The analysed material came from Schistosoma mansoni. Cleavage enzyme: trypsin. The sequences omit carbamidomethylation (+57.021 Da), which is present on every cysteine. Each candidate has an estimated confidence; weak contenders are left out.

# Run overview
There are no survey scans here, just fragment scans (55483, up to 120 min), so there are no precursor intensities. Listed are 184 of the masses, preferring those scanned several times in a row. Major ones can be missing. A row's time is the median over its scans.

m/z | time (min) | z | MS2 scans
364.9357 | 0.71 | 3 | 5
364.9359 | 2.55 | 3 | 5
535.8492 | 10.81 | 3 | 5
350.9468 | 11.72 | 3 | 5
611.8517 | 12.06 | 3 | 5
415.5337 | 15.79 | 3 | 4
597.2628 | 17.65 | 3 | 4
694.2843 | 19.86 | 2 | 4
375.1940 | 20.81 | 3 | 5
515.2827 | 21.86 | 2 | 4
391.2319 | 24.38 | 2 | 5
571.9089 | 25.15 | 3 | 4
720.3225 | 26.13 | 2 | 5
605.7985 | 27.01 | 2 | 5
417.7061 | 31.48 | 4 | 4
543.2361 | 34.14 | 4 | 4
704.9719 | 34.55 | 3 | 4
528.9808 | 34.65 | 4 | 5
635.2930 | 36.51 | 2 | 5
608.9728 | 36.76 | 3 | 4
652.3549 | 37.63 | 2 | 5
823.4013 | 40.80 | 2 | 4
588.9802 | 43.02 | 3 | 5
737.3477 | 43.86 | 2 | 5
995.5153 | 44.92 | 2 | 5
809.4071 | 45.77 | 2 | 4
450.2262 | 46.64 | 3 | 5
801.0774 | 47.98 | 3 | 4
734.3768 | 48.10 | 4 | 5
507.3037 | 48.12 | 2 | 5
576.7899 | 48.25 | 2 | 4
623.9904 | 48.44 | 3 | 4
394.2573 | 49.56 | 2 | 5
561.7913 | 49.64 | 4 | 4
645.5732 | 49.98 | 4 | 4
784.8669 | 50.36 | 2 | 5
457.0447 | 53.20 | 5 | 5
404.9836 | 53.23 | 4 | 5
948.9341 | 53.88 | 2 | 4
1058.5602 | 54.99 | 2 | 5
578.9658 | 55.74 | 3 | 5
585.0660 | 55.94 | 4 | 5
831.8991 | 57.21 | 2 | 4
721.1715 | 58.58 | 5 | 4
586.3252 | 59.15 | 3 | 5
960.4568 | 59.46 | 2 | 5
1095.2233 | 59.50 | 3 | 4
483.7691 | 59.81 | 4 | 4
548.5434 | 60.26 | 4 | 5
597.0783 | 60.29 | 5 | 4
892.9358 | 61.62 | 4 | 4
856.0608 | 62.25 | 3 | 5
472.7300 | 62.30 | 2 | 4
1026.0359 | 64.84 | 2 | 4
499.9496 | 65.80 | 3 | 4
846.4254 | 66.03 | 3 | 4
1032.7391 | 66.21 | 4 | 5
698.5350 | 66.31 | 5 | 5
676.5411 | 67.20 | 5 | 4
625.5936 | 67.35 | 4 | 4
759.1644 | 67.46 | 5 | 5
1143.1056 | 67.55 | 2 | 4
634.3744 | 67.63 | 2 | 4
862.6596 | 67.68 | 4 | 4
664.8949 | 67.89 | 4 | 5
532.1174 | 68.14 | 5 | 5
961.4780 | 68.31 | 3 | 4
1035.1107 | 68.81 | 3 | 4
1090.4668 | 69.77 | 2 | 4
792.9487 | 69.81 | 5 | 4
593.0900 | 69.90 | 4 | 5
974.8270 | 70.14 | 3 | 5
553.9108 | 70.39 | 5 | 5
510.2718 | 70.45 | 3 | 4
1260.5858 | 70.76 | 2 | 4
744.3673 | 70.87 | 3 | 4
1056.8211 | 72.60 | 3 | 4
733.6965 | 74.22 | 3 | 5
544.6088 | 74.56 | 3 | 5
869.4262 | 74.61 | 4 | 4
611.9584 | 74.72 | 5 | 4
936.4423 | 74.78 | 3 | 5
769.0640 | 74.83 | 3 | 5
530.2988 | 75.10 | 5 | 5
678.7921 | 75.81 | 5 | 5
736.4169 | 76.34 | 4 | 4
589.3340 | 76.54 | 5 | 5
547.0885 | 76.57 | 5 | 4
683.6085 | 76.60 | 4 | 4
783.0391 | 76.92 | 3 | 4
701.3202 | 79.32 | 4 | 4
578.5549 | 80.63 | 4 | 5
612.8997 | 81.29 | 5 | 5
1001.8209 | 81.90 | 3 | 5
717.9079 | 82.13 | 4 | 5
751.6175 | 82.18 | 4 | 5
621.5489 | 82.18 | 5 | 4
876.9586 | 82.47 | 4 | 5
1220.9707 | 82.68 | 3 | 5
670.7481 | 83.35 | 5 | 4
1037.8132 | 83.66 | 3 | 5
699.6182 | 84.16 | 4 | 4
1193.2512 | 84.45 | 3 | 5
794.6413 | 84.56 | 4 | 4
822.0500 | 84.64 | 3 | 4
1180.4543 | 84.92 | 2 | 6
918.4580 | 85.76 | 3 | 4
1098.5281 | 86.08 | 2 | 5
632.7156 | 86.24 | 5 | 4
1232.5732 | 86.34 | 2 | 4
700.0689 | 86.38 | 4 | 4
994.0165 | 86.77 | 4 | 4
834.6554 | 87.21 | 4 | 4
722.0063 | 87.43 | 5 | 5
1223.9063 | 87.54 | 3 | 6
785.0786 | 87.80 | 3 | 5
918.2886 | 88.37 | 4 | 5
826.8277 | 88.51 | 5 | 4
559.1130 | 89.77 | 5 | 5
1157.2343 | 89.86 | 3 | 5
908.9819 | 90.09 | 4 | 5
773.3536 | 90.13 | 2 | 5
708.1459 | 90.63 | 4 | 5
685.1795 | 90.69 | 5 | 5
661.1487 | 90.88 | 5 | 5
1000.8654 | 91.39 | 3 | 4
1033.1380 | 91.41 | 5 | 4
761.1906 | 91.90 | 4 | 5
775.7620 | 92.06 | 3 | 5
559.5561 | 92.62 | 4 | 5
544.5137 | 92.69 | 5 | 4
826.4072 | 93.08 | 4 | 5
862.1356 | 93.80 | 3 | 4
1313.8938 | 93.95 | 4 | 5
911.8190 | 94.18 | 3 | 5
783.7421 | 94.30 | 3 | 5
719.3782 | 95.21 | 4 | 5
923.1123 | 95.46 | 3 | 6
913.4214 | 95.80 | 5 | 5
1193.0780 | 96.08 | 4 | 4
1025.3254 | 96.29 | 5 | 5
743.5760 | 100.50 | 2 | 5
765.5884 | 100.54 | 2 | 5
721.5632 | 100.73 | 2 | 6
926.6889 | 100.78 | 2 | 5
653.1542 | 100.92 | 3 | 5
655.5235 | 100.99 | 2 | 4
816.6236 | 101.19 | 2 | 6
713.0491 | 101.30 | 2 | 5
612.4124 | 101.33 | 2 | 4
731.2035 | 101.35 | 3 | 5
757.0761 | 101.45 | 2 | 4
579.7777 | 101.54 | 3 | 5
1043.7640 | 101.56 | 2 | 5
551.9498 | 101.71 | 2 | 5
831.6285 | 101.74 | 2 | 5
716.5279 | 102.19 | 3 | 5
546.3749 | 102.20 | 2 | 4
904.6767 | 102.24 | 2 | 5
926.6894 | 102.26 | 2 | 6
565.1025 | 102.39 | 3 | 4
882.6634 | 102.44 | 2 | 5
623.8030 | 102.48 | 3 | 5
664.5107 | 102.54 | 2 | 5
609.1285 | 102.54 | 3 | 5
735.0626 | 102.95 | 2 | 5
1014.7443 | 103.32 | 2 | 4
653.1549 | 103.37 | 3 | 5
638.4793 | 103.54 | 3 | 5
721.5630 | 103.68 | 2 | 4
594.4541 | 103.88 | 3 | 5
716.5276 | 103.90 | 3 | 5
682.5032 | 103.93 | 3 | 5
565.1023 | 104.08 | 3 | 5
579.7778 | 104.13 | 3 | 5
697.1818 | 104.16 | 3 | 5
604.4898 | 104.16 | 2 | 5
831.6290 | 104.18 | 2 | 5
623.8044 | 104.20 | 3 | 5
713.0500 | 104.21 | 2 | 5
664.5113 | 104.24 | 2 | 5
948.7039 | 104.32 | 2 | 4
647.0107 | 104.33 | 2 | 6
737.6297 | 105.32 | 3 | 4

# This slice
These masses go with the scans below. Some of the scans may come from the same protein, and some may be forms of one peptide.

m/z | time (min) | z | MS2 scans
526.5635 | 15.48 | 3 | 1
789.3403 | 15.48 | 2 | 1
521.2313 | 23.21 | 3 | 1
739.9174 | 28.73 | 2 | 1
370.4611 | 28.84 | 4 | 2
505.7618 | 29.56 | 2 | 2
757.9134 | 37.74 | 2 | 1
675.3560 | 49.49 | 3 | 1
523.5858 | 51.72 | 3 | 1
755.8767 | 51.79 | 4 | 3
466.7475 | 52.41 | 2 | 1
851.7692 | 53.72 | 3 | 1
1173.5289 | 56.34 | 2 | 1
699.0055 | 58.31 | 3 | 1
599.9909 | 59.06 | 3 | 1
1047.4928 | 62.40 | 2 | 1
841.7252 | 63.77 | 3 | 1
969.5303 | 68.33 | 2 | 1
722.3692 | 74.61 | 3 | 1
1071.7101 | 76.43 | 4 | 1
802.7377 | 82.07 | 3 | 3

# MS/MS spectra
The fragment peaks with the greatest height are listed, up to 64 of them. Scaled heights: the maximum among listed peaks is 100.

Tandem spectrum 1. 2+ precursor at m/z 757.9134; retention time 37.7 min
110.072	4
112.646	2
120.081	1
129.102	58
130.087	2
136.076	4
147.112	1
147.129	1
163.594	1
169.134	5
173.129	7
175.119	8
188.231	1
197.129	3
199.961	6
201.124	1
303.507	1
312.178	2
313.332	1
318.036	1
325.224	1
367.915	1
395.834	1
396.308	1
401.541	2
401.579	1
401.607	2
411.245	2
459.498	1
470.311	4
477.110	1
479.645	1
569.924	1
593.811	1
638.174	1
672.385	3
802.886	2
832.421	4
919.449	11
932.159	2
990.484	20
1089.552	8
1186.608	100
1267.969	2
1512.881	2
Hits:
#1 SLKPVASCAMPVVR - confident, 99%
Peaks accounted for:
110.072	4	unknown
112.646	2	unknown
120.081	1	unknown
129.102	58	unknown
130.087	2	unknown
136.076	4	unknown
147.112	1	unknown
147.129	1	unknown
163.594	1	unknown
169.134	5	internal-PV-CO
173.129	7	a2
175.119	8	y1
188.231	1	unknown
197.129	3	internal-PV
199.961	6	unknown
201.124	1	b2
303.507	1	unknown
312.178	2	unknown
313.332	1	unknown
318.036	1	unknown
325.224	1	internal-KPV
367.915	1	unknown
395.834	1	unknown
396.308	1	unknown
401.541	2	unknown
401.579	1	unknown
401.607	2	unknown
411.245	2	unknown
459.498	1	unknown
470.311	4	y4
477.110	1	unknown
479.645	1	unknown
569.924	1	unknown
593.811	1	y11(2+)
638.174	1	unknown
672.385	3	y6
802.886	2	unknown
832.421	4	y7
919.449	11	y8
932.159	2	unknown
990.484	20	y9
1089.552	8	y10
1186.608	100	y11
1267.969	2	unknown
1512.881	2	unknown

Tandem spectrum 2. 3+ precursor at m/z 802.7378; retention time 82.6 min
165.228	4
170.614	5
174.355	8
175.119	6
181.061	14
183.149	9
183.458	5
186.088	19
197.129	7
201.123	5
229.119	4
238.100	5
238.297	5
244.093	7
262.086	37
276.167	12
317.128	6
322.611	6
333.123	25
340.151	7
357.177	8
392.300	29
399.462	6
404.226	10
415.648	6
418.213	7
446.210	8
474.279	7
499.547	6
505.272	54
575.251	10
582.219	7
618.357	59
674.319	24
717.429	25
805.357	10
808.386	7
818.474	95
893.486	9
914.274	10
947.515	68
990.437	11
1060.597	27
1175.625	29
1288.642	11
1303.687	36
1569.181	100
Hits:
#1 NM[+15.9949]AIEVMGQIQDLETVLTQTR - confident, 99%
Peaks accounted for:
165.228	4	unknown
170.614	5	unknown
174.355	8	unknown
175.119	6	y1
181.061	14	unknown
183.149	9	unknown
183.458	5	unknown
186.088	19	internal-GQ
197.129	7	unknown
201.123	5	internal-TV
229.119	4	internal-EV
238.100	5	unknown
238.297	5	unknown
244.093	7	internal-QD
262.086	37	b2
276.167	12	y2
317.128	6	internal-MGQ
322.611	6	unknown
333.123	25	b3
340.151	7	unknown
357.177	8	internal-IQD
392.300	29	unknown
399.462	6	unknown
404.226	10	y3
415.648	6	unknown
418.213	7	a4
446.210	8	b4
474.279	7	unknown
499.547	6	unknown
505.272	54	y4
575.251	10	b5
582.219	7	unknown
618.357	59	y5
674.319	24	b6
717.429	25	y6
805.357	10	b7
808.386	7	unknown
818.474	95	y7
893.486	9	unknown
914.274	10	unknown
947.515	68	y8
990.437	11	b9
1060.597	27	y9
1175.625	29	y10
1288.642	11	unknown
1303.687	36	y11
1569.181	100	unknown

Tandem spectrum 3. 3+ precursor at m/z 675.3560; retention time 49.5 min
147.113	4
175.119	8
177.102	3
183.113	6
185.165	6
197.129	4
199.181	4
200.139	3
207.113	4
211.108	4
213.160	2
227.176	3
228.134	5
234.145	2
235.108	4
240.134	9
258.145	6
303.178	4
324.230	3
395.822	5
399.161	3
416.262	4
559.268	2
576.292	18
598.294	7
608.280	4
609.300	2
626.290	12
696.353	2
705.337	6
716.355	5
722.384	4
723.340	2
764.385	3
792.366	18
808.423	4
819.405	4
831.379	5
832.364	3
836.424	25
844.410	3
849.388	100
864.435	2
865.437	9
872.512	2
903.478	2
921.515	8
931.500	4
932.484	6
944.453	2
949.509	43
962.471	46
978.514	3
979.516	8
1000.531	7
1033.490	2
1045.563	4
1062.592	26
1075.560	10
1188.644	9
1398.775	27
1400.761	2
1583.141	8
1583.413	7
Hits:
#1 LNSSSHPIIILGSECLQR - confident, 99%
Peaks accounted for:
147.113	4	unknown
175.119	8	y1
177.102	3	unknown
183.113	6	unknown
185.165	6	unknown
197.129	4	unknown
199.181	4	internal-II-CO
200.139	3	a2
207.113	4	unknown
211.108	4	b2-NH3
213.160	2	unknown
227.176	3	internal-II
228.134	5	b2
234.145	2	unknown
235.108	4	unknown
240.134	9	internal-LGS-H2O
258.145	6	internal-LGS
303.178	4	y2
324.230	3	internal-PII
395.822	5	unknown
399.161	3	internal-SSSH
416.262	4	y3
559.268	2	y4-NH3
576.292	18	y4
598.294	7	a6
608.280	4	b6-H2O
609.300	2	unknown
626.290	12	b6
696.353	2	unknown
705.337	6	y5
716.355	5	unknown
722.384	4	unknown
723.340	2	b7
764.385	3	unknown
792.366	18	y6
808.423	4	unknown
819.405	4	b8-NH3
831.379	5	y7-H2O
832.364	3	y7-NH3
836.424	25	b8
844.410	3	unknown
849.388	100	y7
864.435	2	unknown
865.437	9	unknown
872.512	2	unknown
903.478	2	unknown
921.515	8	a9
931.500	4	b9-H2O
932.484	6	b9-NH3
944.453	2	y8-H2O
949.509	43	b9
962.471	46	y8
978.514	3	unknown
979.516	8	unknown
1000.531	7	unknown
1033.490	2	unknown
1045.563	4	b10-NH3
1062.592	26	b10
1075.560	10	y9
1188.644	9	y10
1398.775	27	y12
1400.761	2	unknown
1583.141	8	unknown
1583.413	7	unknown

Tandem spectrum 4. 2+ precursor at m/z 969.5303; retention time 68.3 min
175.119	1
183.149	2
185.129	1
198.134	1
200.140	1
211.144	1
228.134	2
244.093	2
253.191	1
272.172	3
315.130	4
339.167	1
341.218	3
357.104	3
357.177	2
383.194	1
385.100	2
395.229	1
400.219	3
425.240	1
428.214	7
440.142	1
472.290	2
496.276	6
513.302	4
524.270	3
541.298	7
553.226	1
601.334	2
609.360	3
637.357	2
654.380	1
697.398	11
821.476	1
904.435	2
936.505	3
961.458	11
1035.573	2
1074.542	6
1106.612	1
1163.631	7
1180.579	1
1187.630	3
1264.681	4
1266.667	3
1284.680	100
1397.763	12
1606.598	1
Hits:
#1 IAENLLPILGSSEESIPR - confident, 99%
Peaks accounted for:
175.119	1	y1
183.149	2	internal-LP-CO
185.129	1	b2
198.134	1	unknown
200.140	1	internal-NL-CO
211.144	1	internal-LP
228.134	2	internal-NL
244.093	2	internal-EN
253.191	1	unknown
272.172	3	y2
315.130	4	internal-AEN
339.167	1	internal-ENL-H2O
341.218	3	internal-NLL
357.104	3	unknown
357.177	2	internal-ENL
383.194	1	unknown
385.100	2	unknown
395.229	1	unknown
400.219	3	a4
425.240	1	unknown
428.214	7	b4
440.142	1	unknown
472.290	2	y4
496.276	6	unknown
513.302	4	a5
524.270	3	b5-NH3
541.298	7	b5
553.226	1	unknown
601.334	2	y5
609.360	3	unknown
637.357	2	b6-NH3
654.380	1	b6
697.398	11	unknown
821.476	1	unknown
904.435	2	y8
936.505	3	unknown
961.458	11	y9
1035.573	2	unknown
1074.542	6	y10
1106.612	1	unknown
1163.631	7	unknown
1180.579	1	unknown
1187.630	3	y11
1264.681	4	unknown
1266.667	3	y12-H2O
1284.680	100	y12
1397.763	12	y13
1606.598	1	unknown

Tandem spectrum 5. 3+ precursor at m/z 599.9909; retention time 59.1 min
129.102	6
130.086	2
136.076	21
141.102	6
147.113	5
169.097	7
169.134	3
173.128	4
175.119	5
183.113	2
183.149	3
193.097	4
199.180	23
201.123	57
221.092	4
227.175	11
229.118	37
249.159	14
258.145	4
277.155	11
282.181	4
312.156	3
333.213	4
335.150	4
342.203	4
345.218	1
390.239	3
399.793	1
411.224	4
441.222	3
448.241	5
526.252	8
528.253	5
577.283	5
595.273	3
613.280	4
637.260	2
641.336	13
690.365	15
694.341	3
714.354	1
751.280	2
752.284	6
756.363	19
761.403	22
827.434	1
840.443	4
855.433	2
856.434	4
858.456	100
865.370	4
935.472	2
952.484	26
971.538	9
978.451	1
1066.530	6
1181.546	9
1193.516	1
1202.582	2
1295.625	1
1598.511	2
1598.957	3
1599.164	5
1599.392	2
Hits:
#1 ILYLIDNPVDLSHER as its M+1 isotope - confident, 99%
Peaks accounted for:
129.102	6	unknown
130.086	2	unknown
136.076	21	immonium Y
141.102	6	unknown
147.113	5	unknown
169.097	7	unknown
169.134	3	unknown
173.128	4	unknown
175.119	5	y1
183.113	2	unknown
183.149	3	unknown
193.097	4	unknown
199.180	23	a2
201.123	57	unknown
221.092	4	unknown
227.175	11	b2
229.118	37	unknown
249.159	14	unknown
258.145	4	unknown
277.155	11	unknown
282.181	4	unknown
312.156	3	internal-PVD
333.213	4	unknown
335.150	4	unknown
342.203	4	internal-LID
345.218	1	unknown
390.239	3	b3
399.793	1	unknown
411.224	4	unknown
441.222	3	y3
448.241	5	unknown
526.252	8	unknown
528.253	5	y4
577.283	5	unknown
595.273	3	unknown
613.280	4	unknown
637.260	2	unknown
641.336	13	y5
690.365	15	unknown
694.341	3	unknown
714.354	1	unknown
751.280	2	unknown
752.284	6	unknown
756.363	19	y6
761.403	22	unknown
827.434	1	unknown
840.443	4	unknown
855.433	2	y7
856.434	4	y7 M+1
858.456	100	unknown
865.370	4	unknown
935.472	2	unknown
952.484	26	y8
971.538	9	unknown
978.451	1	unknown
1066.530	6	y9
1181.546	9	y10
1193.516	1	unknown
1202.582	2	unknown
1295.625	1	unknown
1598.511	2	unknown
1598.957	3	unknown
1599.164	5	unknown
1599.392	2	unknown

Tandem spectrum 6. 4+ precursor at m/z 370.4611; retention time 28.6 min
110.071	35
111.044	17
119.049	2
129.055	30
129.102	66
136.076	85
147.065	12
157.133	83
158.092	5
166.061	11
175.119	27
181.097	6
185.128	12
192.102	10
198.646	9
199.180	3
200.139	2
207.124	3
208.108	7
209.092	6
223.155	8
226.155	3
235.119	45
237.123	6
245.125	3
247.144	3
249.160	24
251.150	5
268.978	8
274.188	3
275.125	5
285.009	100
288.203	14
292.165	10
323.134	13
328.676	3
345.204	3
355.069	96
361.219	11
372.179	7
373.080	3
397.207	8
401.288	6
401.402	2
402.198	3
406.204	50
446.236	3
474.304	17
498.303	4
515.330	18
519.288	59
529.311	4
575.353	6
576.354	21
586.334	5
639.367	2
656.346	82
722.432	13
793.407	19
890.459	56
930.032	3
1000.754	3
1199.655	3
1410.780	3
Hits:
#1 AILYKPHHIGSSR - confident, 99%
Peaks accounted for:
110.071	35	immonium H
111.044	17	unknown
119.049	2	unknown
129.055	30	unknown
129.102	66	unknown
136.076	85	immonium Y
147.065	12	unknown
157.133	83	a2
158.092	5	y1-NH3
166.061	11	unknown
175.119	27	y1
181.097	6	unknown
185.128	12	b2
192.102	10	unknown
198.646	9	unknown
199.180	3	unknown
200.139	2	unknown
207.124	3	internal-PH-CO
208.108	7	unknown
209.092	6	unknown
223.155	8	internal-HI-CO
226.155	3	internal-KP
235.119	45	internal-PH
237.123	6	unknown
245.125	3	y2-NH3
247.144	3	unknown
249.160	24	unknown
251.150	5	internal-HI
268.978	8	unknown
274.188	3	unknown
275.125	5	internal-HH
285.009	100	unknown
288.203	14	unknown
292.165	10	internal-YK
323.134	13	unknown
328.676	3	y6(2+)
345.204	3	unknown
355.069	96	unknown
361.219	11	unknown
372.179	7	internal-PHH
373.080	3	unknown
397.207	8	y7(2+)
401.288	6	unknown
401.402	2	unknown
402.198	3	unknown
406.204	50	y4
446.236	3	unknown
474.304	17	unknown
498.303	4	unknown
515.330	18	unknown
519.288	59	y5
529.311	4	unknown
575.353	6	unknown
576.354	21	unknown
586.334	5	unknown
639.367	2	unknown
656.346	82	y6
722.432	13	unknown
793.407	19	y7
890.459	56	y8
930.032	3	unknown
1000.754	3	unknown
1199.655	3	unknown
1410.780	3	unknown

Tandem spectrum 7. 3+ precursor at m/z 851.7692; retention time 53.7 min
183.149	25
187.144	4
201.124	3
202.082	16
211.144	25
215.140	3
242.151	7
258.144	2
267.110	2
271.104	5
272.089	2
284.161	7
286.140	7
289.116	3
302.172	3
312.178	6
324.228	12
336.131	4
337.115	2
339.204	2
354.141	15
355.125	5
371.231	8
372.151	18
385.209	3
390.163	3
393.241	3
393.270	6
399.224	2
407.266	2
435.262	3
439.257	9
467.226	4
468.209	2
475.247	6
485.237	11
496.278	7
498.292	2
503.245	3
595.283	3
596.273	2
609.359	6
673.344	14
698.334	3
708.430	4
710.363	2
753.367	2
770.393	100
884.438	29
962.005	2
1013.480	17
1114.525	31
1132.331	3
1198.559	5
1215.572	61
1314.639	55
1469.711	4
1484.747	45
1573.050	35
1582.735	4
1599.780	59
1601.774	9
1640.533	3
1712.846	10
Hits:
#1 SNSTLQPILN[+0.9840]GIVTTENPPTYHR - confident, 99%
Peaks accounted for:
183.149	25	internal-PI-CO
187.144	4	internal-TL-CO
201.124	3	internal-VT
202.082	16	b2
211.144	25	internal-PI
215.140	3	internal-TL
242.151	7	internal-LQ
258.144	2	unknown
267.110	2	unknown
271.104	5	b3-H2O
272.089	2	b3-NH3
284.161	7	internal-STL-H2O
286.140	7	internal-LN[+0.9840]G
289.116	3	b3
302.172	3	internal-STL
312.178	6	y2
324.228	12	internal-PIL
336.131	4	unknown
337.115	2	unknown
339.204	2	internal-LQP
354.141	15	unknown
355.125	5	unknown
371.231	8	internal-GIVT
372.151	18	b4-H2O
385.209	3	internal-N[+0.9840]GIV
390.163	3	b4
393.241	3	unknown
393.270	6	unknown
399.224	2	internal-ILN[+0.9840]G
407.266	2	unknown
435.262	3	unknown
439.257	9	internal-PILN[+0.9840]
467.226	4	unknown
468.209	2	unknown
475.247	6	y3
485.237	11	b5-H2O
496.278	7	internal-PILN[+0.9840]G
498.292	2	unknown
503.245	3	b5
595.283	3	unknown
596.273	2	unknown
609.359	6	internal-PILN[+0.9840]GI
673.344	14	y5
698.334	3	unknown
708.430	4	unknown
710.363	2	unknown
753.367	2	y6-NH3
770.393	100	y6
884.438	29	y7
962.005	2	y17(2+)
1013.480	17	y8
1114.525	31	y9
1132.331	3	unknown
1198.559	5	y10-NH3
1215.572	61	y10
1314.639	55	y11
1469.711	4	unknown
1484.747	45	y13
1573.050	35	unknown
1582.735	4	y14-NH3
1599.780	59	y14
1601.774	9	unknown
1640.533	3	unknown
1712.846	10	y15

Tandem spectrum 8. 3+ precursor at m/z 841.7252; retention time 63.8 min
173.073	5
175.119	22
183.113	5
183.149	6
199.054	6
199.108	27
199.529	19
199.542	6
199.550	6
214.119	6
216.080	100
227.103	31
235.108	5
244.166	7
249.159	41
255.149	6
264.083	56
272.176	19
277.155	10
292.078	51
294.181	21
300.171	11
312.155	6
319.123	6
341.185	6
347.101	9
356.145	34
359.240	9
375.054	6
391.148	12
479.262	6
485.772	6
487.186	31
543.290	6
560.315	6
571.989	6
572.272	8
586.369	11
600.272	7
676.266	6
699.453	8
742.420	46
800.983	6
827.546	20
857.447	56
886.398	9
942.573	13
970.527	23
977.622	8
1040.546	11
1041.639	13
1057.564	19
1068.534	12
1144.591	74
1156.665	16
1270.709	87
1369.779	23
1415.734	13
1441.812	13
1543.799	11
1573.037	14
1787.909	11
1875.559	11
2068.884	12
Hits:
#1 CMVGECWCAVNDVDKINLALR - confident, 99%
Peaks accounted for:
173.073	5	unknown
175.119	22	y1
183.113	5	unknown
183.149	6	unknown
199.054	6	unknown
199.108	27	unknown
199.529	19	unknown
199.542	6	unknown
199.550	6	unknown
214.119	6	unknown
216.080	100	unknown
227.103	31	unknown
235.108	5	unknown
244.166	7	unknown
249.159	41	unknown
255.149	6	unknown
264.083	56	a2
272.176	19	unknown
277.155	10	unknown
292.078	51	b2
294.181	21	unknown
300.171	11	unknown
312.155	6	unknown
319.123	6	unknown
341.185	6	unknown
347.101	9	internal-GEC
356.145	34	unknown
359.240	9	y3
375.054	6	unknown
391.148	12	b3
479.262	6	unknown
485.772	6	unknown
487.186	31	unknown
543.290	6	unknown
560.315	6	unknown
571.989	6	unknown
572.272	8	unknown
586.369	11	y5
600.272	7	unknown
676.266	6	unknown
699.453	8	y6
742.420	46	unknown
800.983	6	unknown
827.546	20	y7
857.447	56	unknown
886.398	9	unknown
942.573	13	y8
970.527	23	unknown
977.622	8	unknown
1040.546	11	unknown
1041.639	13	y9
1057.564	19	unknown
1068.534	12	unknown
1144.591	74	unknown
1156.665	16	y10
1270.709	87	y11
1369.779	23	y12
1415.734	13	unknown
1441.812	13	unknown
1543.799	11	unknown
1573.037	14	unknown
1787.909	11	unknown
1875.559	11	unknown
2068.884	12	unknown

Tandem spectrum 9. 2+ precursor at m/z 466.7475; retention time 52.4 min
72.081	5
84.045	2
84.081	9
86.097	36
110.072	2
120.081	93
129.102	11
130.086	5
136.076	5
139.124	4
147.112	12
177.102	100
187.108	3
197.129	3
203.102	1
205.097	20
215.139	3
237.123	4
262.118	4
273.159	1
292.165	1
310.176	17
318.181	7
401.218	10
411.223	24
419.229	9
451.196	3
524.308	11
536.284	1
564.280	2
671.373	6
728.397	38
Hits:
#1 GFGFITYK - confident, 99%
Peaks accounted for:
72.081	5	unknown
84.045	2	unknown
84.081	9	immonium K-NH3
86.097	36	immonium L/I
110.072	2	unknown
120.081	93	immonium F
129.102	11	y1-H2O
130.086	5	y1-NH3
136.076	5	immonium Y
139.124	4	unknown
147.112	12	y1
177.102	100	a2
187.108	3	unknown
197.129	3	internal-IT-H2O
203.102	1	unknown
205.097	20	b2
215.139	3	internal-IT
237.123	4	unknown
262.118	4	b3
273.159	1	unknown
292.165	1	y2-H2O
310.176	17	y2
318.181	7	internal-GFI
401.218	10	unknown
411.223	24	y3
419.229	9	internal-GFIT
451.196	3	unknown
524.308	11	y4
536.284	1	unknown
564.280	2	unknown
671.373	6	y5
728.397	38	y6

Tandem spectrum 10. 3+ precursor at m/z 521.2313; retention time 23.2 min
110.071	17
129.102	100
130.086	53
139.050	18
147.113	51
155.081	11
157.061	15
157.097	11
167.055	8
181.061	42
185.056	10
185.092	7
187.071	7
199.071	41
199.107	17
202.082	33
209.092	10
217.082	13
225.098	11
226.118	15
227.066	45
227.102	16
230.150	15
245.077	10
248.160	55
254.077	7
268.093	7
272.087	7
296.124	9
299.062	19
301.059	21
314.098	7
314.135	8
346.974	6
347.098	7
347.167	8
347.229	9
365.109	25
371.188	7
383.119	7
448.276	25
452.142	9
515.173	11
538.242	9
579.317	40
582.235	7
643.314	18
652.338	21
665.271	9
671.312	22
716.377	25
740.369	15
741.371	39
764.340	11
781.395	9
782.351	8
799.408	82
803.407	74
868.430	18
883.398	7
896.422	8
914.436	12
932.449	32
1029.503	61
Hits:
#1 EDSNSPESHMTVTK - confident, 99%
Peaks accounted for:
110.071	17	immonium H
129.102	100	y1-H2O
130.086	53	y1-NH3
139.050	18	unknown
147.113	51	y1
155.081	11	unknown
157.061	15	unknown
157.097	11	internal-SP-CO
167.055	8	unknown
181.061	42	unknown
185.056	10	unknown
185.092	7	internal-SP
187.071	7	unknown
199.071	41	unknown
199.107	17	internal-PE-CO
202.082	33	internal-SN
209.092	10	internal-PE-H2O
217.082	13	a2
225.098	11	internal-SH
226.118	15	unknown
227.066	45	b2-H2O
227.102	16	internal-PE
230.150	15	y2-H2O
245.077	10	b2
248.160	55	y2
254.077	7	unknown
268.093	7	unknown
272.087	7	unknown
296.124	9	internal-SPE-H2O
299.062	19	unknown
301.059	21	unknown
314.098	7	b3-H2O
314.135	8	internal-SPE
346.974	6	unknown
347.098	7	unknown
347.167	8	unknown
347.229	9	y3
365.109	25	unknown
371.188	7	unknown
383.119	7	unknown
448.276	25	y4
452.142	9	unknown
515.173	11	b5-H2O
538.242	9	unknown
579.317	40	y5
582.235	7	internal-PESHM
643.314	18	unknown
652.338	21	unknown
665.271	9	unknown
671.312	22	unknown
716.377	25	y6
740.369	15	unknown
741.371	39	unknown
764.340	11	unknown
781.395	9	unknown
782.351	8	unknown
799.408	82	unknown
803.407	74	y7
868.430	18	unknown
883.398	7	unknown
896.422	8	unknown
914.436	12	y8-H2O
932.449	32	y8
1029.503	61	y9

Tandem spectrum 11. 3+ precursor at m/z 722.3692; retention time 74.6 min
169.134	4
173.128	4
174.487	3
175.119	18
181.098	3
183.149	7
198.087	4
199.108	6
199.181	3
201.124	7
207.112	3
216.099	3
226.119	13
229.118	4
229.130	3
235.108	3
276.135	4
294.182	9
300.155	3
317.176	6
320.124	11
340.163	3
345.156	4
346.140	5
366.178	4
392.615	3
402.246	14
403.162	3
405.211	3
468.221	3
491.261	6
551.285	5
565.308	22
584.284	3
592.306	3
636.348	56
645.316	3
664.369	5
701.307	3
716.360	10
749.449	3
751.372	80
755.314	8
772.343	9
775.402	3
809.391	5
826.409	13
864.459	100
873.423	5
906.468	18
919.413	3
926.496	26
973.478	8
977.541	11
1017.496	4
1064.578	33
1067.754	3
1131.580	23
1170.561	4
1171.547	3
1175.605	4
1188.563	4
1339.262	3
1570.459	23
Hits:
#1 TNKFTYAFQSIIDAYGVAR - confident, 99%
Peaks accounted for:
169.134	4	unknown
173.128	4	internal-SI-CO
174.487	3	unknown
175.119	18	y1
181.098	3	unknown
183.149	7	unknown
198.087	4	b2-H2O
199.108	6	unknown
199.181	3	unknown
201.124	7	internal-SI
207.112	3	internal-YA-CO
216.099	3	b2
226.119	13	unknown
229.118	4	internal-ID
229.130	3	y2-NH3
235.108	3	internal-YA
276.135	4	internal-FQ
294.182	9	unknown
300.155	3	internal-IDA
317.176	6	unknown
320.124	11	unknown
340.163	3	unknown
345.156	4	unknown
346.140	5	unknown
366.178	4	unknown
392.615	3	unknown
402.246	14	y4
403.162	3	unknown
405.211	3	unknown
468.221	3	unknown
491.261	6	b4
551.285	5	unknown
565.308	22	y5
584.284	3	unknown
592.306	3	b5
636.348	56	y6
645.316	3	unknown
664.369	5	unknown
701.307	3	unknown
716.360	10	unknown
749.449	3	unknown
751.372	80	y7
755.314	8	unknown
772.343	9	unknown
775.402	3	unknown
809.391	5	unknown
826.409	13	b7
864.459	100	y8
873.423	5	b15-H2O(2+)
906.468	18	unknown
919.413	3	unknown
926.496	26	unknown
973.478	8	b8
977.541	11	y9
1017.496	4	unknown
1064.578	33	y10
1067.754	3	unknown
1131.580	23	unknown
1170.561	4	b10-H2O
1171.547	3	b10-NH3
1175.605	4	y11-NH3
1188.563	4	b10
1339.262	3	unknown
1570.459	23	unknown

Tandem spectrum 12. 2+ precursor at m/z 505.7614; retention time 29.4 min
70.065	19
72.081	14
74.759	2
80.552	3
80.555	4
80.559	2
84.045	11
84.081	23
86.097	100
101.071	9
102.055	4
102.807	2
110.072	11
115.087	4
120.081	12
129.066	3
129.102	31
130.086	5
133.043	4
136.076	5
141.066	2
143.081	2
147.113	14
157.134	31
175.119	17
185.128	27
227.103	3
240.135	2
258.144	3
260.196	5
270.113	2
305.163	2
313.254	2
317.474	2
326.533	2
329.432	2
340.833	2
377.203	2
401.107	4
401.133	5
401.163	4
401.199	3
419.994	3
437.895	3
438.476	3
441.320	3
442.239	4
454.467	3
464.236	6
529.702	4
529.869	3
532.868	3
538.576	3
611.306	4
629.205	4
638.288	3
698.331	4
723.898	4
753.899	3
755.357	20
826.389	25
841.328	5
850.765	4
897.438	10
Hits:
#1 LAAGSFSTEK - confident, 99%
Peaks accounted for:
70.065	19	unknown
72.081	14	unknown
74.759	2	unknown
80.552	3	unknown
80.555	4	unknown
80.559	2	unknown
84.045	11	immonium E-H2O
84.081	23	immonium K-NH3
86.097	100	immonium L/I
101.071	9	internal-AG-CO
102.055	4	immonium E
102.807	2	unknown
110.072	11	unknown
115.087	4	internal-AA-CO
120.081	12	immonium F
129.066	3	internal-AG
129.102	31	y1-H2O
130.086	5	y1-NH3
133.043	4	unknown
136.076	5	unknown
141.066	2	unknown
143.081	2	internal-AA
147.113	14	y1
157.134	31	a2
175.119	17	unknown
185.128	27	b2
227.103	3	unknown
240.135	2	unknown
258.144	3	y2-H2O
260.196	5	unknown
270.113	2	unknown
305.163	2	unknown
313.254	2	unknown
317.474	2	unknown
326.533	2	unknown
329.432	2	unknown
340.833	2	unknown
377.203	2	y3
401.107	4	unknown
401.133	5	unknown
401.163	4	unknown
401.199	3	unknown
419.994	3	unknown
437.895	3	unknown
438.476	3	unknown
441.320	3	unknown
442.239	4	unknown
454.467	3	unknown
464.236	6	y4
529.702	4	unknown
529.869	3	unknown
532.868	3	unknown
538.576	3	unknown
611.306	4	y5
629.205	4	unknown
638.288	3	unknown
698.331	4	y6
723.898	4	unknown
753.899	3	unknown
755.357	20	y7
826.389	25	y8
841.328	5	unknown
850.765	4	unknown
897.438	10	y9

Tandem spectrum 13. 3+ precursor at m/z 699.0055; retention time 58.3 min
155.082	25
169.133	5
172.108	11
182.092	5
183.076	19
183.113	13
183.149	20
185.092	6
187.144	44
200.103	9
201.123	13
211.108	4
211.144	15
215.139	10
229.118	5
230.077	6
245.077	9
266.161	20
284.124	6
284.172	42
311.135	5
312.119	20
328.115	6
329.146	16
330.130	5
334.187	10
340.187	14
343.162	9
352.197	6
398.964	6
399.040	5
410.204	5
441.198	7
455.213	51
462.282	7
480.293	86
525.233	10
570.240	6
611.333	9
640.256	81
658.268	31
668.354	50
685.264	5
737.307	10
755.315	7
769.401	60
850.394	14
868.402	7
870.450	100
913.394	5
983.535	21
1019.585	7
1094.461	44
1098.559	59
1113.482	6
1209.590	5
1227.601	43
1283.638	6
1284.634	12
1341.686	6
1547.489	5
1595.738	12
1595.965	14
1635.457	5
Hits:
#1 QAEVDDPLEDLTTGMPVHK - confident, 99%
Peaks accounted for:
155.082	25	unknown
169.133	5	unknown
172.108	11	a2
182.092	5	b2-H2O
183.076	19	b2-NH3
183.113	13	unknown
183.149	20	internal-PL-CO
185.092	6	unknown
187.144	44	internal-LT-CO
200.103	9	b2
201.123	13	internal-EV-CO
211.108	4	internal-EV-H2O
211.144	15	internal-PL
215.139	10	internal-LT
229.118	5	internal-EV
230.077	6	unknown
245.077	9	internal-ED
266.161	20	y2-H2O
284.124	6	unknown
284.172	42	y2
311.135	5	b3-H2O
312.119	20	b3-NH3
328.115	6	internal-DDP
329.146	16	b3
330.130	5	internal-VDD
334.187	10	internal-PVH
340.187	14	internal-PLE
343.162	9	unknown
352.197	6	unknown
398.964	6	unknown
399.040	5	unknown
410.204	5	b4-H2O
441.198	7	internal-DDPL
455.213	51	internal-DPLE
462.282	7	y4-H2O
480.293	86	y4
525.233	10	b5-H2O
570.240	6	unknown
611.333	9	y5
640.256	81	b6-H2O
658.268	31	b6
668.354	50	y6
685.264	5	unknown
737.307	10	b7-H2O
755.315	7	b7
769.401	60	y7
850.394	14	b8-H2O
868.402	7	b8
870.450	100	y8
913.394	5	unknown
983.535	21	y9
1019.585	7	unknown
1094.461	44	b10-H2O
1098.559	59	y10
1113.482	6	unknown
1209.590	5	y11-H2O
1227.601	43	y11
1283.638	6	unknown
1284.634	12	unknown
1341.686	6	unknown
1547.489	5	unknown
1595.738	12	unknown
1595.965	14	unknown
1635.457	5	unknown

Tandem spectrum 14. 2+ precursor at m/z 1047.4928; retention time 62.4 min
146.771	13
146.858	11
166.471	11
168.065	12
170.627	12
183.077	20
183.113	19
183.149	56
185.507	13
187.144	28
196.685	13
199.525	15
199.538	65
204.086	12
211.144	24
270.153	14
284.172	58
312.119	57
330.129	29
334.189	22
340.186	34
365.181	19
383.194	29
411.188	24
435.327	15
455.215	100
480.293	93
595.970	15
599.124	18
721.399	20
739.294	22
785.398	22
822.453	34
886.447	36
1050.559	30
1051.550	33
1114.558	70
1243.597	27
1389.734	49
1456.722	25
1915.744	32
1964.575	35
Hits:
#1 [-17.0265]-QAEVDDPLEDLTTGM[+15.9949]PVHK - confident, 99%
Peaks accounted for:
146.771	13	unknown
146.858	11	unknown
166.471	11	unknown
168.065	12	unknown
170.627	12	unknown
183.077	20	b2
183.113	19	unknown
183.149	56	unknown
185.507	13	unknown
187.144	28	unknown
196.685	13	unknown
199.525	15	unknown
199.538	65	unknown
204.086	12	unknown
211.144	24	unknown
270.153	14	unknown
284.172	58	y2
312.119	57	b3
330.129	29	internal-VDD
334.189	22	internal-PVH
340.186	34	internal-PLE
365.181	19	unknown
383.194	29	a4
411.188	24	b4
435.327	15	unknown
455.215	100	internal-DPLE
480.293	93	y4
595.970	15	unknown
599.124	18	unknown
721.399	20	y7-CH4SO
739.294	22	unknown
785.398	22	y7
822.453	34	y8-CH4SO
886.447	36	y8
1050.559	30	y10-CH4SO
1051.550	33	unknown
1114.558	70	y10
1243.597	27	y11
1389.734	49	y13-CH4SO
1456.722	25	unknown
1915.744	32	unknown
1964.575	35	unknown

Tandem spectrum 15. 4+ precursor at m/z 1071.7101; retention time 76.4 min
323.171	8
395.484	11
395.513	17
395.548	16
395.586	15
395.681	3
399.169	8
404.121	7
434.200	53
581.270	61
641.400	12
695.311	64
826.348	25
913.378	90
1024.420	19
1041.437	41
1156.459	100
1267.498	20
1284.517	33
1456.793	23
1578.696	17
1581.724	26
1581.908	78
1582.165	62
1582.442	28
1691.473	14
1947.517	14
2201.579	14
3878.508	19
Hits:
#1 EGVMEFLLVNHPLDCPICDQGGECDLQDQSMNFGSDR as its M+1 isotope - unlikely, 35%
#2 EGVMEFLLVN[+0.9840]HPLDCPICDQGGECDLQDQSMNFGSDR - unlikely, 20%
Either deamidation, or the instrument picked a heavier isotope.
Fragments explained for the first candidate:
323.171	8	unknown
395.484	11	unknown
395.513	17	unknown
395.548	16	unknown
395.586	15	unknown
395.681	3	unknown
399.169	8	b4-H2O
404.121	7	internal-CDQ
434.200	53	y4
581.270	61	y5
641.400	12	unknown
695.311	64	y6
826.348	25	y7
913.378	90	y8
1024.420	19	y9-NH3
1041.437	41	y9
1156.459	100	y10
1267.498	20	y11-NH3
1284.517	33	y11
1456.793	23	unknown
1578.696	17	unknown
1581.724	26	unknown
1581.908	78	unknown
1582.165	62	unknown
1582.442	28	unknown
1691.473	14	unknown
1947.517	14	unknown
2201.579	14	unknown
3878.508	19	unknown

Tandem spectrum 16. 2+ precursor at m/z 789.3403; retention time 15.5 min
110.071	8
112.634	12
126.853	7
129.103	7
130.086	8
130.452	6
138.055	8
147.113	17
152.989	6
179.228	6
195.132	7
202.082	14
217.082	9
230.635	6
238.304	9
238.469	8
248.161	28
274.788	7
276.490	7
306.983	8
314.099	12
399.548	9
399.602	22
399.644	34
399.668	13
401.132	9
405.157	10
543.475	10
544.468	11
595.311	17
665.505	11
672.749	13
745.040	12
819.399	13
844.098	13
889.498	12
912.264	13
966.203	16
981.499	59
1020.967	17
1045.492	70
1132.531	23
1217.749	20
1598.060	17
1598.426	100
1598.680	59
Relative to scan 10, this peptide measures about 15.99 Da heavier. Recurring here: scan 10's y1 and y2. Shifted by that mass: that scan's y5 to 595.311, y7 to 819.399, y9 to 1045.492.
Hits:
#1 EDSNSPESHM[+15.9949]TVTK - probable, 90%
Peaks accounted for:
110.071	8	immonium H
112.634	12	unknown
126.853	7	unknown
129.103	7	y1-H2O
130.086	8	y1-NH3
130.452	6	unknown
138.055	8	unknown
147.113	17	y1
152.989	6	unknown
179.228	6	unknown
195.132	7	unknown
202.082	14	unknown
217.082	9	a2
230.635	6	unknown
238.304	9	unknown
238.469	8	unknown
248.161	28	y2
274.788	7	unknown
276.490	7	unknown
306.983	8	unknown
314.099	12	b3-H2O
399.548	9	unknown
399.602	22	unknown
399.644	34	unknown
399.668	13	unknown
401.132	9	unknown
405.157	10	unknown
543.475	10	unknown
544.468	11	unknown
595.311	17	y5
665.505	11	unknown
672.749	13	unknown
745.040	12	unknown
819.399	13	y7
844.098	13	unknown
889.498	12	unknown
912.264	13	unknown
966.203	16	unknown
981.499	59	y9-CH4SO
1020.967	17	unknown
1045.492	70	y9
1132.531	23	y10
1217.749	20	unknown
1598.060	17	unknown
1598.426	100	unknown
1598.680	59	unknown

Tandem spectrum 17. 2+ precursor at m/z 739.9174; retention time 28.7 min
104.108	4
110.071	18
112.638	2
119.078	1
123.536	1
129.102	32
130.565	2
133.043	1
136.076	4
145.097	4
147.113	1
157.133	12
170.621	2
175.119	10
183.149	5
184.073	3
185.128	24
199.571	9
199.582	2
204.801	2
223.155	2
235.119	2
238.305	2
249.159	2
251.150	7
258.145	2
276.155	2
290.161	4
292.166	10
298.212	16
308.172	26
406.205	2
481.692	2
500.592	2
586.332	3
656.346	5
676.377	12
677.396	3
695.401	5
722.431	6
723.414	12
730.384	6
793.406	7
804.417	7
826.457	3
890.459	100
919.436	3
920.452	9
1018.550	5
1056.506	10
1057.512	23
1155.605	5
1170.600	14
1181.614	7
The same neutral mass as scan 6, at another charge and at about the same time. The peaks in common include scan 6's b2, y1, y4, y6, y7 and y8.
Hits:
#1 AILYKPHHIGSSR - confident, 99%
Peaks accounted for:
104.108	4	unknown
110.071	18	immonium H
112.638	2	unknown
119.078	1	unknown
123.536	1	unknown
129.102	32	unknown
130.565	2	unknown
133.043	1	unknown
136.076	4	immonium Y
145.097	4	unknown
147.113	1	unknown
157.133	12	a2
170.621	2	unknown
175.119	10	y1
183.149	5	unknown
184.073	3	unknown
185.128	24	b2
199.571	9	unknown
199.582	2	unknown
204.801	2	unknown
223.155	2	internal-HI-CO
235.119	2	internal-PH
238.305	2	unknown
249.159	2	unknown
251.150	7	internal-HI
258.145	2	internal-IGS
276.155	2	unknown
290.161	4	unknown
292.166	10	internal-YK
298.212	16	b3
308.172	26	internal-HIG
406.205	2	y4
481.692	2	unknown
500.592	2	unknown
586.332	3	unknown
656.346	5	y6
676.377	12	unknown
677.396	3	unknown
695.401	5	unknown
722.431	6	unknown
723.414	12	unknown
730.384	6	unknown
793.406	7	y7
804.417	7	unknown
826.457	3	unknown
890.459	100	y8
919.436	3	unknown
920.452	9	unknown
1018.550	5	y9
1056.506	10	unknown
1057.512	23	unknown
1155.605	5	unknown
1170.600	14	unknown
1181.614	7	y10

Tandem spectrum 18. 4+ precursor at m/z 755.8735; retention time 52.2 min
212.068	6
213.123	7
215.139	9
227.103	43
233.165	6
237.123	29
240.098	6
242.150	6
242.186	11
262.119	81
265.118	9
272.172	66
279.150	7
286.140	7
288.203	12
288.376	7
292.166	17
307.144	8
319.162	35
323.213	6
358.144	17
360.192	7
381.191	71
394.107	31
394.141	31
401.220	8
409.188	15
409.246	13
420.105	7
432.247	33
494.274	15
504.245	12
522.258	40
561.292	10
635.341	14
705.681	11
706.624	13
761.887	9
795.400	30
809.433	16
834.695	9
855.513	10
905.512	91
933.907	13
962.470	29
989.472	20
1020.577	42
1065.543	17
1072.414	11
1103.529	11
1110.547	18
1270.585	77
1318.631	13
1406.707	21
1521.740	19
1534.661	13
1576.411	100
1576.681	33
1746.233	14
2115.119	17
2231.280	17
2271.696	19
Hits:
#1 GFGFITYKEPEMVDAAQANRPHEIDGK - probable, 90%
Peaks accounted for:
212.068	6	unknown
213.123	7	unknown
215.139	9	unknown
227.103	43	unknown
233.165	6	unknown
237.123	29	unknown
240.098	6	unknown
242.150	6	unknown
242.186	11	unknown
262.119	81	b3
265.118	9	unknown
272.172	66	unknown
279.150	7	unknown
286.140	7	internal-VDA
288.203	12	unknown
288.376	7	unknown
292.166	17	unknown
307.144	8	unknown
319.162	35	y3
323.213	6	unknown
358.144	17	internal-PEM
360.192	7	unknown
381.191	71	a4
394.107	31	unknown
394.141	31	unknown
401.220	8	unknown
409.188	15	b4
409.246	13	unknown
420.105	7	unknown
432.247	33	y4
494.274	15	unknown
504.245	12	unknown
522.258	40	b9(2+)
561.292	10	y5
635.341	14	unknown
705.681	11	unknown
706.624	13	unknown
761.887	9	unknown
795.400	30	y7
809.433	16	unknown
834.695	9	unknown
855.513	10	unknown
905.512	91	unknown
933.907	13	unknown
962.470	29	unknown
989.472	20	y18(2+)
1020.577	42	unknown
1065.543	17	y9
1072.414	11	unknown
1103.529	11	unknown
1110.547	18	unknown
1270.585	77	unknown
1318.631	13	y12-NH3
1406.707	21	y13
1521.740	19	y14
1534.661	13	unknown
1576.411	100	unknown
1576.681	33	unknown
1746.233	14	unknown
2115.119	17	unknown
2231.280	17	unknown
2271.696	19	unknown

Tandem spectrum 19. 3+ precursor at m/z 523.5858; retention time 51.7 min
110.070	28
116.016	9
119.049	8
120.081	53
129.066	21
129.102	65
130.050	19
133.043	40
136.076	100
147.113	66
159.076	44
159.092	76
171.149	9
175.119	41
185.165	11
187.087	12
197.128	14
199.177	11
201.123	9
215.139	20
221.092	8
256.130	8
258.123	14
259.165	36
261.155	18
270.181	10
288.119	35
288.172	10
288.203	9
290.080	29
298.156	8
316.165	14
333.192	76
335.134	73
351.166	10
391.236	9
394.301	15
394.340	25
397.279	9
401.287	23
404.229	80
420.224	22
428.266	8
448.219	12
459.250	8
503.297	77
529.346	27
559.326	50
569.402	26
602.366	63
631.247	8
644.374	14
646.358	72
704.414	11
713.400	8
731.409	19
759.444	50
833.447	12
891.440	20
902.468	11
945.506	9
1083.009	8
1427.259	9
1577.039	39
Hits:
#1 YGNITECEVVAWK - confident, 99%
Peaks accounted for:
110.070	28	unknown
116.016	9	unknown
119.049	8	unknown
120.081	53	unknown
129.066	21	unknown
129.102	65	y1-H2O
130.050	19	unknown
133.043	40	immonium C(cam)
136.076	100	immonium Y
147.113	66	y1
159.076	44	unknown
159.092	76	immonium W
171.149	9	unknown
175.119	41	unknown
185.165	11	unknown
187.087	12	unknown
197.128	14	unknown
199.177	11	unknown
201.123	9	unknown
215.139	20	unknown
221.092	8	b2
256.130	8	unknown
258.123	14	unknown
259.165	36	unknown
261.155	18	unknown
270.181	10	internal-VVA
288.119	35	unknown
288.172	10	unknown
288.203	9	unknown
290.080	29	unknown
298.156	8	unknown
316.165	14	y2-NH3
333.192	76	y2
335.134	73	b3
351.166	10	unknown
391.236	9	unknown
394.301	15	unknown
394.340	25	unknown
397.279	9	unknown
401.287	23	unknown
404.229	80	y3
420.224	22	a4
428.266	8	unknown
448.219	12	b4
459.250	8	unknown
503.297	77	y4
529.346	27	unknown
559.326	50	unknown
569.402	26	unknown
602.366	63	y5
631.247	8	unknown
644.374	14	unknown
646.358	72	unknown
704.414	11	unknown
713.400	8	y6-H2O
731.409	19	y6
759.444	50	unknown
833.447	12	unknown
891.440	20	y7
902.468	11	unknown
945.506	9	unknown
1083.009	8	unknown
1427.259	9	unknown
1577.039	39	unknown
Probable second peptide in the scan: KLTLLVGSNDQLIR (3+, m/z 523.98): y1 = 175.119, y2 = 288.203, y3 = 401.287, y4 = 529.346, b5 = 569.402, y5 = 644.374, y8 = 902.468

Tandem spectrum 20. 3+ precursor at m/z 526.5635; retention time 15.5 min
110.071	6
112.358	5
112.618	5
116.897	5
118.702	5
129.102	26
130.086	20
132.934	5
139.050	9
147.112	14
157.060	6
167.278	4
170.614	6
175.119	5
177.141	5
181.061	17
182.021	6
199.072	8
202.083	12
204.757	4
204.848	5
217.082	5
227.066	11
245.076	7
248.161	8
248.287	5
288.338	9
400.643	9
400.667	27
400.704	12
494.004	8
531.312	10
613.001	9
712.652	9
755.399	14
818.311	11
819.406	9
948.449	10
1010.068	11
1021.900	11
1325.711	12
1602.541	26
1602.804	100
The same neutral mass as scan 16, in a different charge state and at about the same time. Shared peaks include that scan's y1, y2 and y7.
Hits:
#1 EDSNSPESHM[+15.9949]TVTK - probable, 90%
Peaks accounted for:
110.071	6	immonium H
112.358	5	unknown
112.618	5	unknown
116.897	5	unknown
118.702	5	unknown
129.102	26	y1-H2O
130.086	20	y1-NH3
132.934	5	unknown
139.050	9	unknown
147.112	14	y1
157.060	6	unknown
167.278	4	unknown
170.614	6	unknown
175.119	5	unknown
177.141	5	unknown
181.061	17	unknown
182.021	6	unknown
199.072	8	unknown
202.083	12	unknown
204.757	4	unknown
204.848	5	unknown
217.082	5	a2
227.066	11	b2-H2O
245.076	7	b2
248.161	8	y2
248.287	5	unknown
288.338	9	unknown
400.643	9	unknown
400.667	27	unknown
400.704	12	unknown
494.004	8	unknown
531.312	10	y5-CH4SO
613.001	9	unknown
712.652	9	unknown
755.399	14	unknown
818.311	11	unknown
819.406	9	y7
948.449	10	y8
1010.068	11	unknown
1021.900	11	unknown
1325.711	12	unknown
1602.541	26	unknown
1602.804	100	unknown

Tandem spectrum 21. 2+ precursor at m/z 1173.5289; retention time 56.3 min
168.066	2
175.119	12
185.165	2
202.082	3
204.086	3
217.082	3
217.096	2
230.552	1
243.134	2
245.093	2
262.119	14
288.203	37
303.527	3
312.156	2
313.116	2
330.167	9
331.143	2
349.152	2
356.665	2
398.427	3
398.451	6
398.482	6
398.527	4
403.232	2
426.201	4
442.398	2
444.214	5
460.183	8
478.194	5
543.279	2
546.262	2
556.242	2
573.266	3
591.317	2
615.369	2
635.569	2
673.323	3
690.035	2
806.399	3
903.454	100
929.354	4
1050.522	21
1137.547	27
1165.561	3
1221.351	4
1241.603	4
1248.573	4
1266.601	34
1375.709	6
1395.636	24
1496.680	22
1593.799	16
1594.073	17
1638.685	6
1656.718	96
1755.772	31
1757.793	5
Hits:
#1 FNSELVCTEESFPTNSTDLR - confident, 99%
Peaks accounted for:
168.066	2	unknown
175.119	12	y1
185.165	2	unknown
202.082	3	internal-NS
204.086	3	unknown
217.082	3	internal-SE
217.096	2	unknown
230.552	1	unknown
243.134	2	internal-EL
245.093	2	b2-NH3
262.119	14	b2
288.203	37	y2
303.527	3	unknown
312.156	2	internal-SEL-H2O
313.116	2	unknown
330.167	9	internal-SEL
331.143	2	b3-H2O
349.152	2	b3
356.665	2	unknown
398.427	3	unknown
398.451	6	unknown
398.482	6	unknown
398.527	4	unknown
403.232	2	y3
426.201	4	unknown
442.398	2	unknown
444.214	5	unknown
460.183	8	b4-H2O
478.194	5	b4
543.279	2	unknown
546.262	2	unknown
556.242	2	unknown
573.266	3	b5-H2O
591.317	2	y5
615.369	2	unknown
635.569	2	unknown
673.323	3	b6-NH3
690.035	2	unknown
806.399	3	y7
903.454	100	y8
929.354	4	unknown
1050.522	21	y9
1137.547	27	y10
1165.561	3	unknown
1221.351	4	unknown
1241.603	4	unknown
1248.573	4	y11-H2O
1266.601	34	y11
1375.709	6	unknown
1395.636	24	y12
1496.680	22	y13
1593.799	16	unknown
1594.073	17	unknown
1638.685	6	y14-H2O
1656.718	96	y14
1755.772	31	b15
1757.793	5	unknown

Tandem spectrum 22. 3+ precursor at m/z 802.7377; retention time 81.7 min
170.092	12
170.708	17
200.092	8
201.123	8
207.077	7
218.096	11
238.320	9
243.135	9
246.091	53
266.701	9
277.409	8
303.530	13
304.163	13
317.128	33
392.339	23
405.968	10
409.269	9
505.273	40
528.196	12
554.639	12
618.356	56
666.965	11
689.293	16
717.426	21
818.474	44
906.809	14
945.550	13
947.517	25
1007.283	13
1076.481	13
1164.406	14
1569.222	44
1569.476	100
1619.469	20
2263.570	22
Same precursor as scan 2. A modification may sit on another residue here, which would move the fragments between the two sites. Shared peaks include that scan's y4, y5, y6, y7 and y8.
Hits:
#1 NMAIEVM[+15.9949]GQIQDLETVLTQTR - probable, 90%
Peaks accounted for:
170.092	12	unknown
170.708	17	unknown
200.092	8	unknown
201.123	8	unknown
207.077	7	unknown
218.096	11	a2
238.320	9	unknown
243.135	9	unknown
246.091	53	b2
266.701	9	unknown
277.409	8	unknown
303.530	13	unknown
304.163	13	unknown
317.128	33	b3
392.339	23	unknown
405.968	10	unknown
409.269	9	unknown
505.273	40	y4
528.196	12	unknown
554.639	12	unknown
618.356	56	y5
666.965	11	unknown
689.293	16	unknown
717.426	21	y6
818.474	44	y7
906.809	14	unknown
945.550	13	unknown
947.517	25	y8
1007.283	13	unknown
1076.481	13	unknown
1164.406	14	unknown
1569.222	44	unknown
1569.476	100	unknown
1619.469	20	unknown
2263.570	22	unknown

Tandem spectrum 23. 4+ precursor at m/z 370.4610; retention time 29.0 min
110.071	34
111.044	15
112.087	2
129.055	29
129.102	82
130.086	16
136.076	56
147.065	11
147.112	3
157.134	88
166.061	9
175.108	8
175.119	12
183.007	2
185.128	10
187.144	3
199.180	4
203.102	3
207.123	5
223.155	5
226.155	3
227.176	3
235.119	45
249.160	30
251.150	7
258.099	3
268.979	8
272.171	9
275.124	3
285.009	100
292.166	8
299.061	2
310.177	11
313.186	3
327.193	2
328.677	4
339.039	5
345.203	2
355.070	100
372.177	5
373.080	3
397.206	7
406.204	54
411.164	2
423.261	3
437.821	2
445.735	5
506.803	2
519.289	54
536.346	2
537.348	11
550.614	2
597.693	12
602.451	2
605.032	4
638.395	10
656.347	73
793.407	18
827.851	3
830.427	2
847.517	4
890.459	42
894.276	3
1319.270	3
The same precursor as scan 6 and at about the same time. Recurring here: that scan's y1, y4, y5, y6, y6(2+), y7, y7(2+) and y8.
Hits:
#1 AILYKPHHIGSSR - confident, 99%
Peaks accounted for:
110.071	34	immonium H
111.044	15	unknown
112.087	2	immonium R-NH3
129.055	29	unknown
129.102	82	unknown
130.086	16	unknown
136.076	56	immonium Y
147.065	11	unknown
147.112	3	unknown
157.134	88	a2
166.061	9	unknown
175.108	8	unknown
175.119	12	y1
183.007	2	unknown
185.128	10	b2
187.144	3	unknown
199.180	4	internal-IL-CO
203.102	3	unknown
207.123	5	internal-PH-CO
223.155	5	internal-HI-CO
226.155	3	internal-KP
227.176	3	internal-IL
235.119	45	internal-PH
249.160	30	unknown
251.150	7	internal-HI
258.099	3	unknown
268.979	8	unknown
272.171	9	unknown
275.124	3	internal-HH
285.009	100	unknown
292.166	8	internal-YK
299.061	2	unknown
310.177	11	unknown
313.186	3	unknown
327.193	2	unknown
328.677	4	y6(2+)
339.039	5	unknown
345.203	2	unknown
355.070	100	unknown
372.177	5	internal-PHH
373.080	3	unknown
397.206	7	y7(2+)
406.204	54	y4
411.164	2	unknown
423.261	3	unknown
437.821	2	unknown
445.735	5	y8(2+)
506.803	2	unknown
519.289	54	y5
536.346	2	unknown
537.348	11	unknown
550.614	2	unknown
597.693	12	unknown
602.451	2	unknown
605.032	4	unknown
638.395	10	unknown
656.347	73	y6
793.407	18	y7
827.851	3	unknown
830.427	2	unknown
847.517	4	unknown
890.459	42	y8
894.276	3	unknown
1319.270	3	unknown

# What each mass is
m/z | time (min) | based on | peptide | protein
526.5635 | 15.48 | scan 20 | EDSNSPESHM[+15.9949]TVTK | Putative heterogeneous nuclear ribonucleoprotein (A0A3Q0KG14)
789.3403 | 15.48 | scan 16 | EDSNSPESHM[+15.9949]TVTK | Putative heterogeneous nuclear ribonucleoprotein (A0A3Q0KG14)
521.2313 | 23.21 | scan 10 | EDSNSPESHMTVTK | Putative heterogeneous nuclear ribonucleoprotein (A0A3Q0KG14)
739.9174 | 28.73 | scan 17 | AILYKPHHIGSSR | Putative heterogeneous nuclear ribonucleoprotein (A0A3Q0KG14)
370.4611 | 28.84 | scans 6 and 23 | AILYKPHHIGSSR | Putative heterogeneous nuclear ribonucleoprotein (A0A3Q0KG14)
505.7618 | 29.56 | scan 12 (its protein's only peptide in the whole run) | LAAGSFSTEK | Rap-GAP domain-containing protein (A0A3Q0KMD7) (rests on one peptide)
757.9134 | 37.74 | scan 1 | SLKPVASCAMPVVR | NADH-ubiquinone oxidoreductase 75 kDa subunit, mitochondrial (A0A3Q0KEP5)
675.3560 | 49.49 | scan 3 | LNSSSHPIIILGSECLQR | NADH-ubiquinone oxidoreductase 75 kDa subunit, mitochondrial (A0A3Q0KEP5)
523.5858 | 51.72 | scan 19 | YGNITECEVVAWK | Putative heterogeneous nuclear ribonucleoprotein (A0A3Q0KG14)
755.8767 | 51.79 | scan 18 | GFGFITYKEPEMVDAAQANRPHEIDGK | Putative heterogeneous nuclear ribonucleoprotein (A0A3Q0KG14)
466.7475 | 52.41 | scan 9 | GFGFITYK | Putative heterogeneous nuclear ribonucleoprotein (A0A3Q0KG14)
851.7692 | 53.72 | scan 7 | SNSTLQPILN[+0.9840]GIVTTENPPTYHR | V-type proton ATPase subunit a (A0A3Q0KEU1)
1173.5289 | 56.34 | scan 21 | FNSELVCTEESFPTNSTDLR | NADH-ubiquinone oxidoreductase 75 kDa subunit, mitochondrial (A0A3Q0KEP5)
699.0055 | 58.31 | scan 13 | QAEVDDPLEDLTTGMPVHK | V-type proton ATPase subunit a (A0A3Q0KEU1)
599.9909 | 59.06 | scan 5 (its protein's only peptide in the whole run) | ILYLIDNPVDLSHER as its M+1 isotope | Rap-GAP domain-containing protein (A0A3Q0KMD7) (rests on one peptide)
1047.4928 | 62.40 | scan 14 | [-17.0265]-QAEVDDPLEDLTTGM[+15.9949]PVHK | V-type proton ATPase subunit a (A0A3Q0KEU1)
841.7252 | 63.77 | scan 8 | CMVGECWCAVNDVDKINLALR | V-type proton ATPase subunit a (A0A3Q0KEU1)
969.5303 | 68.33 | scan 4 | IAENLLPILGSSEESIPR | NADH-ubiquinone oxidoreductase 75 kDa subunit, mitochondrial (A0A3Q0KEP5)
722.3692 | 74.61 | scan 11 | TNKFTYAFQSIIDAYGVAR | V-type proton ATPase subunit a (A0A3Q0KEU1)
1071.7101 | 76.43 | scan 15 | EGVMEFLLVNHPLDCPICDQGGECDLQDQSMNFGSDR as its M+1 isotope (only a guess) | NADH-ubiquinone oxidoreductase 75 kDa subunit, mitochondrial (A0A3Q0KEP5), if the peptide is right
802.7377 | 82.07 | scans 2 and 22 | NM[+15.9949]AIEVMGQIQDLETVLTQTR | V-type proton ATPase subunit a (A0A3Q0KEU1)

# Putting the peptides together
- Scans 1, 3, 4 and 21: 4 peptides of NADH-ubiquinone oxidoreductase 75 kDa subunit, mitochondrial (A0A3Q0KEP5). These scans cover residues 120-133, 364-381, 408-427 and 511-528 of its 767 residues. Scan 15 may belong here too.
- Scans 2, 7, 8, 11, 13, 14 and 22: 5 peptides of V-type proton ATPase subunit a (A0A3Q0KEU1). These scans cover residues 228-246, 285-305, 347-367 and 373-414 of its 890 residues.
- Scans 5 and 12: 2 peptides of Rap-GAP domain-containing protein (A0A3Q0KMD7). These scans cover residues 438-452 and 564-573 of its 1735 residues.
- Scans 6, 9, 10, 16, 17, 18, 19, 20 and 23: 5 peptides of Putative heterogeneous nuclear ribonucleoprotein (A0A3Q0KG14). These scans cover residues 59-85, 96-109, 131-143 and 165-177 of its 315 residues.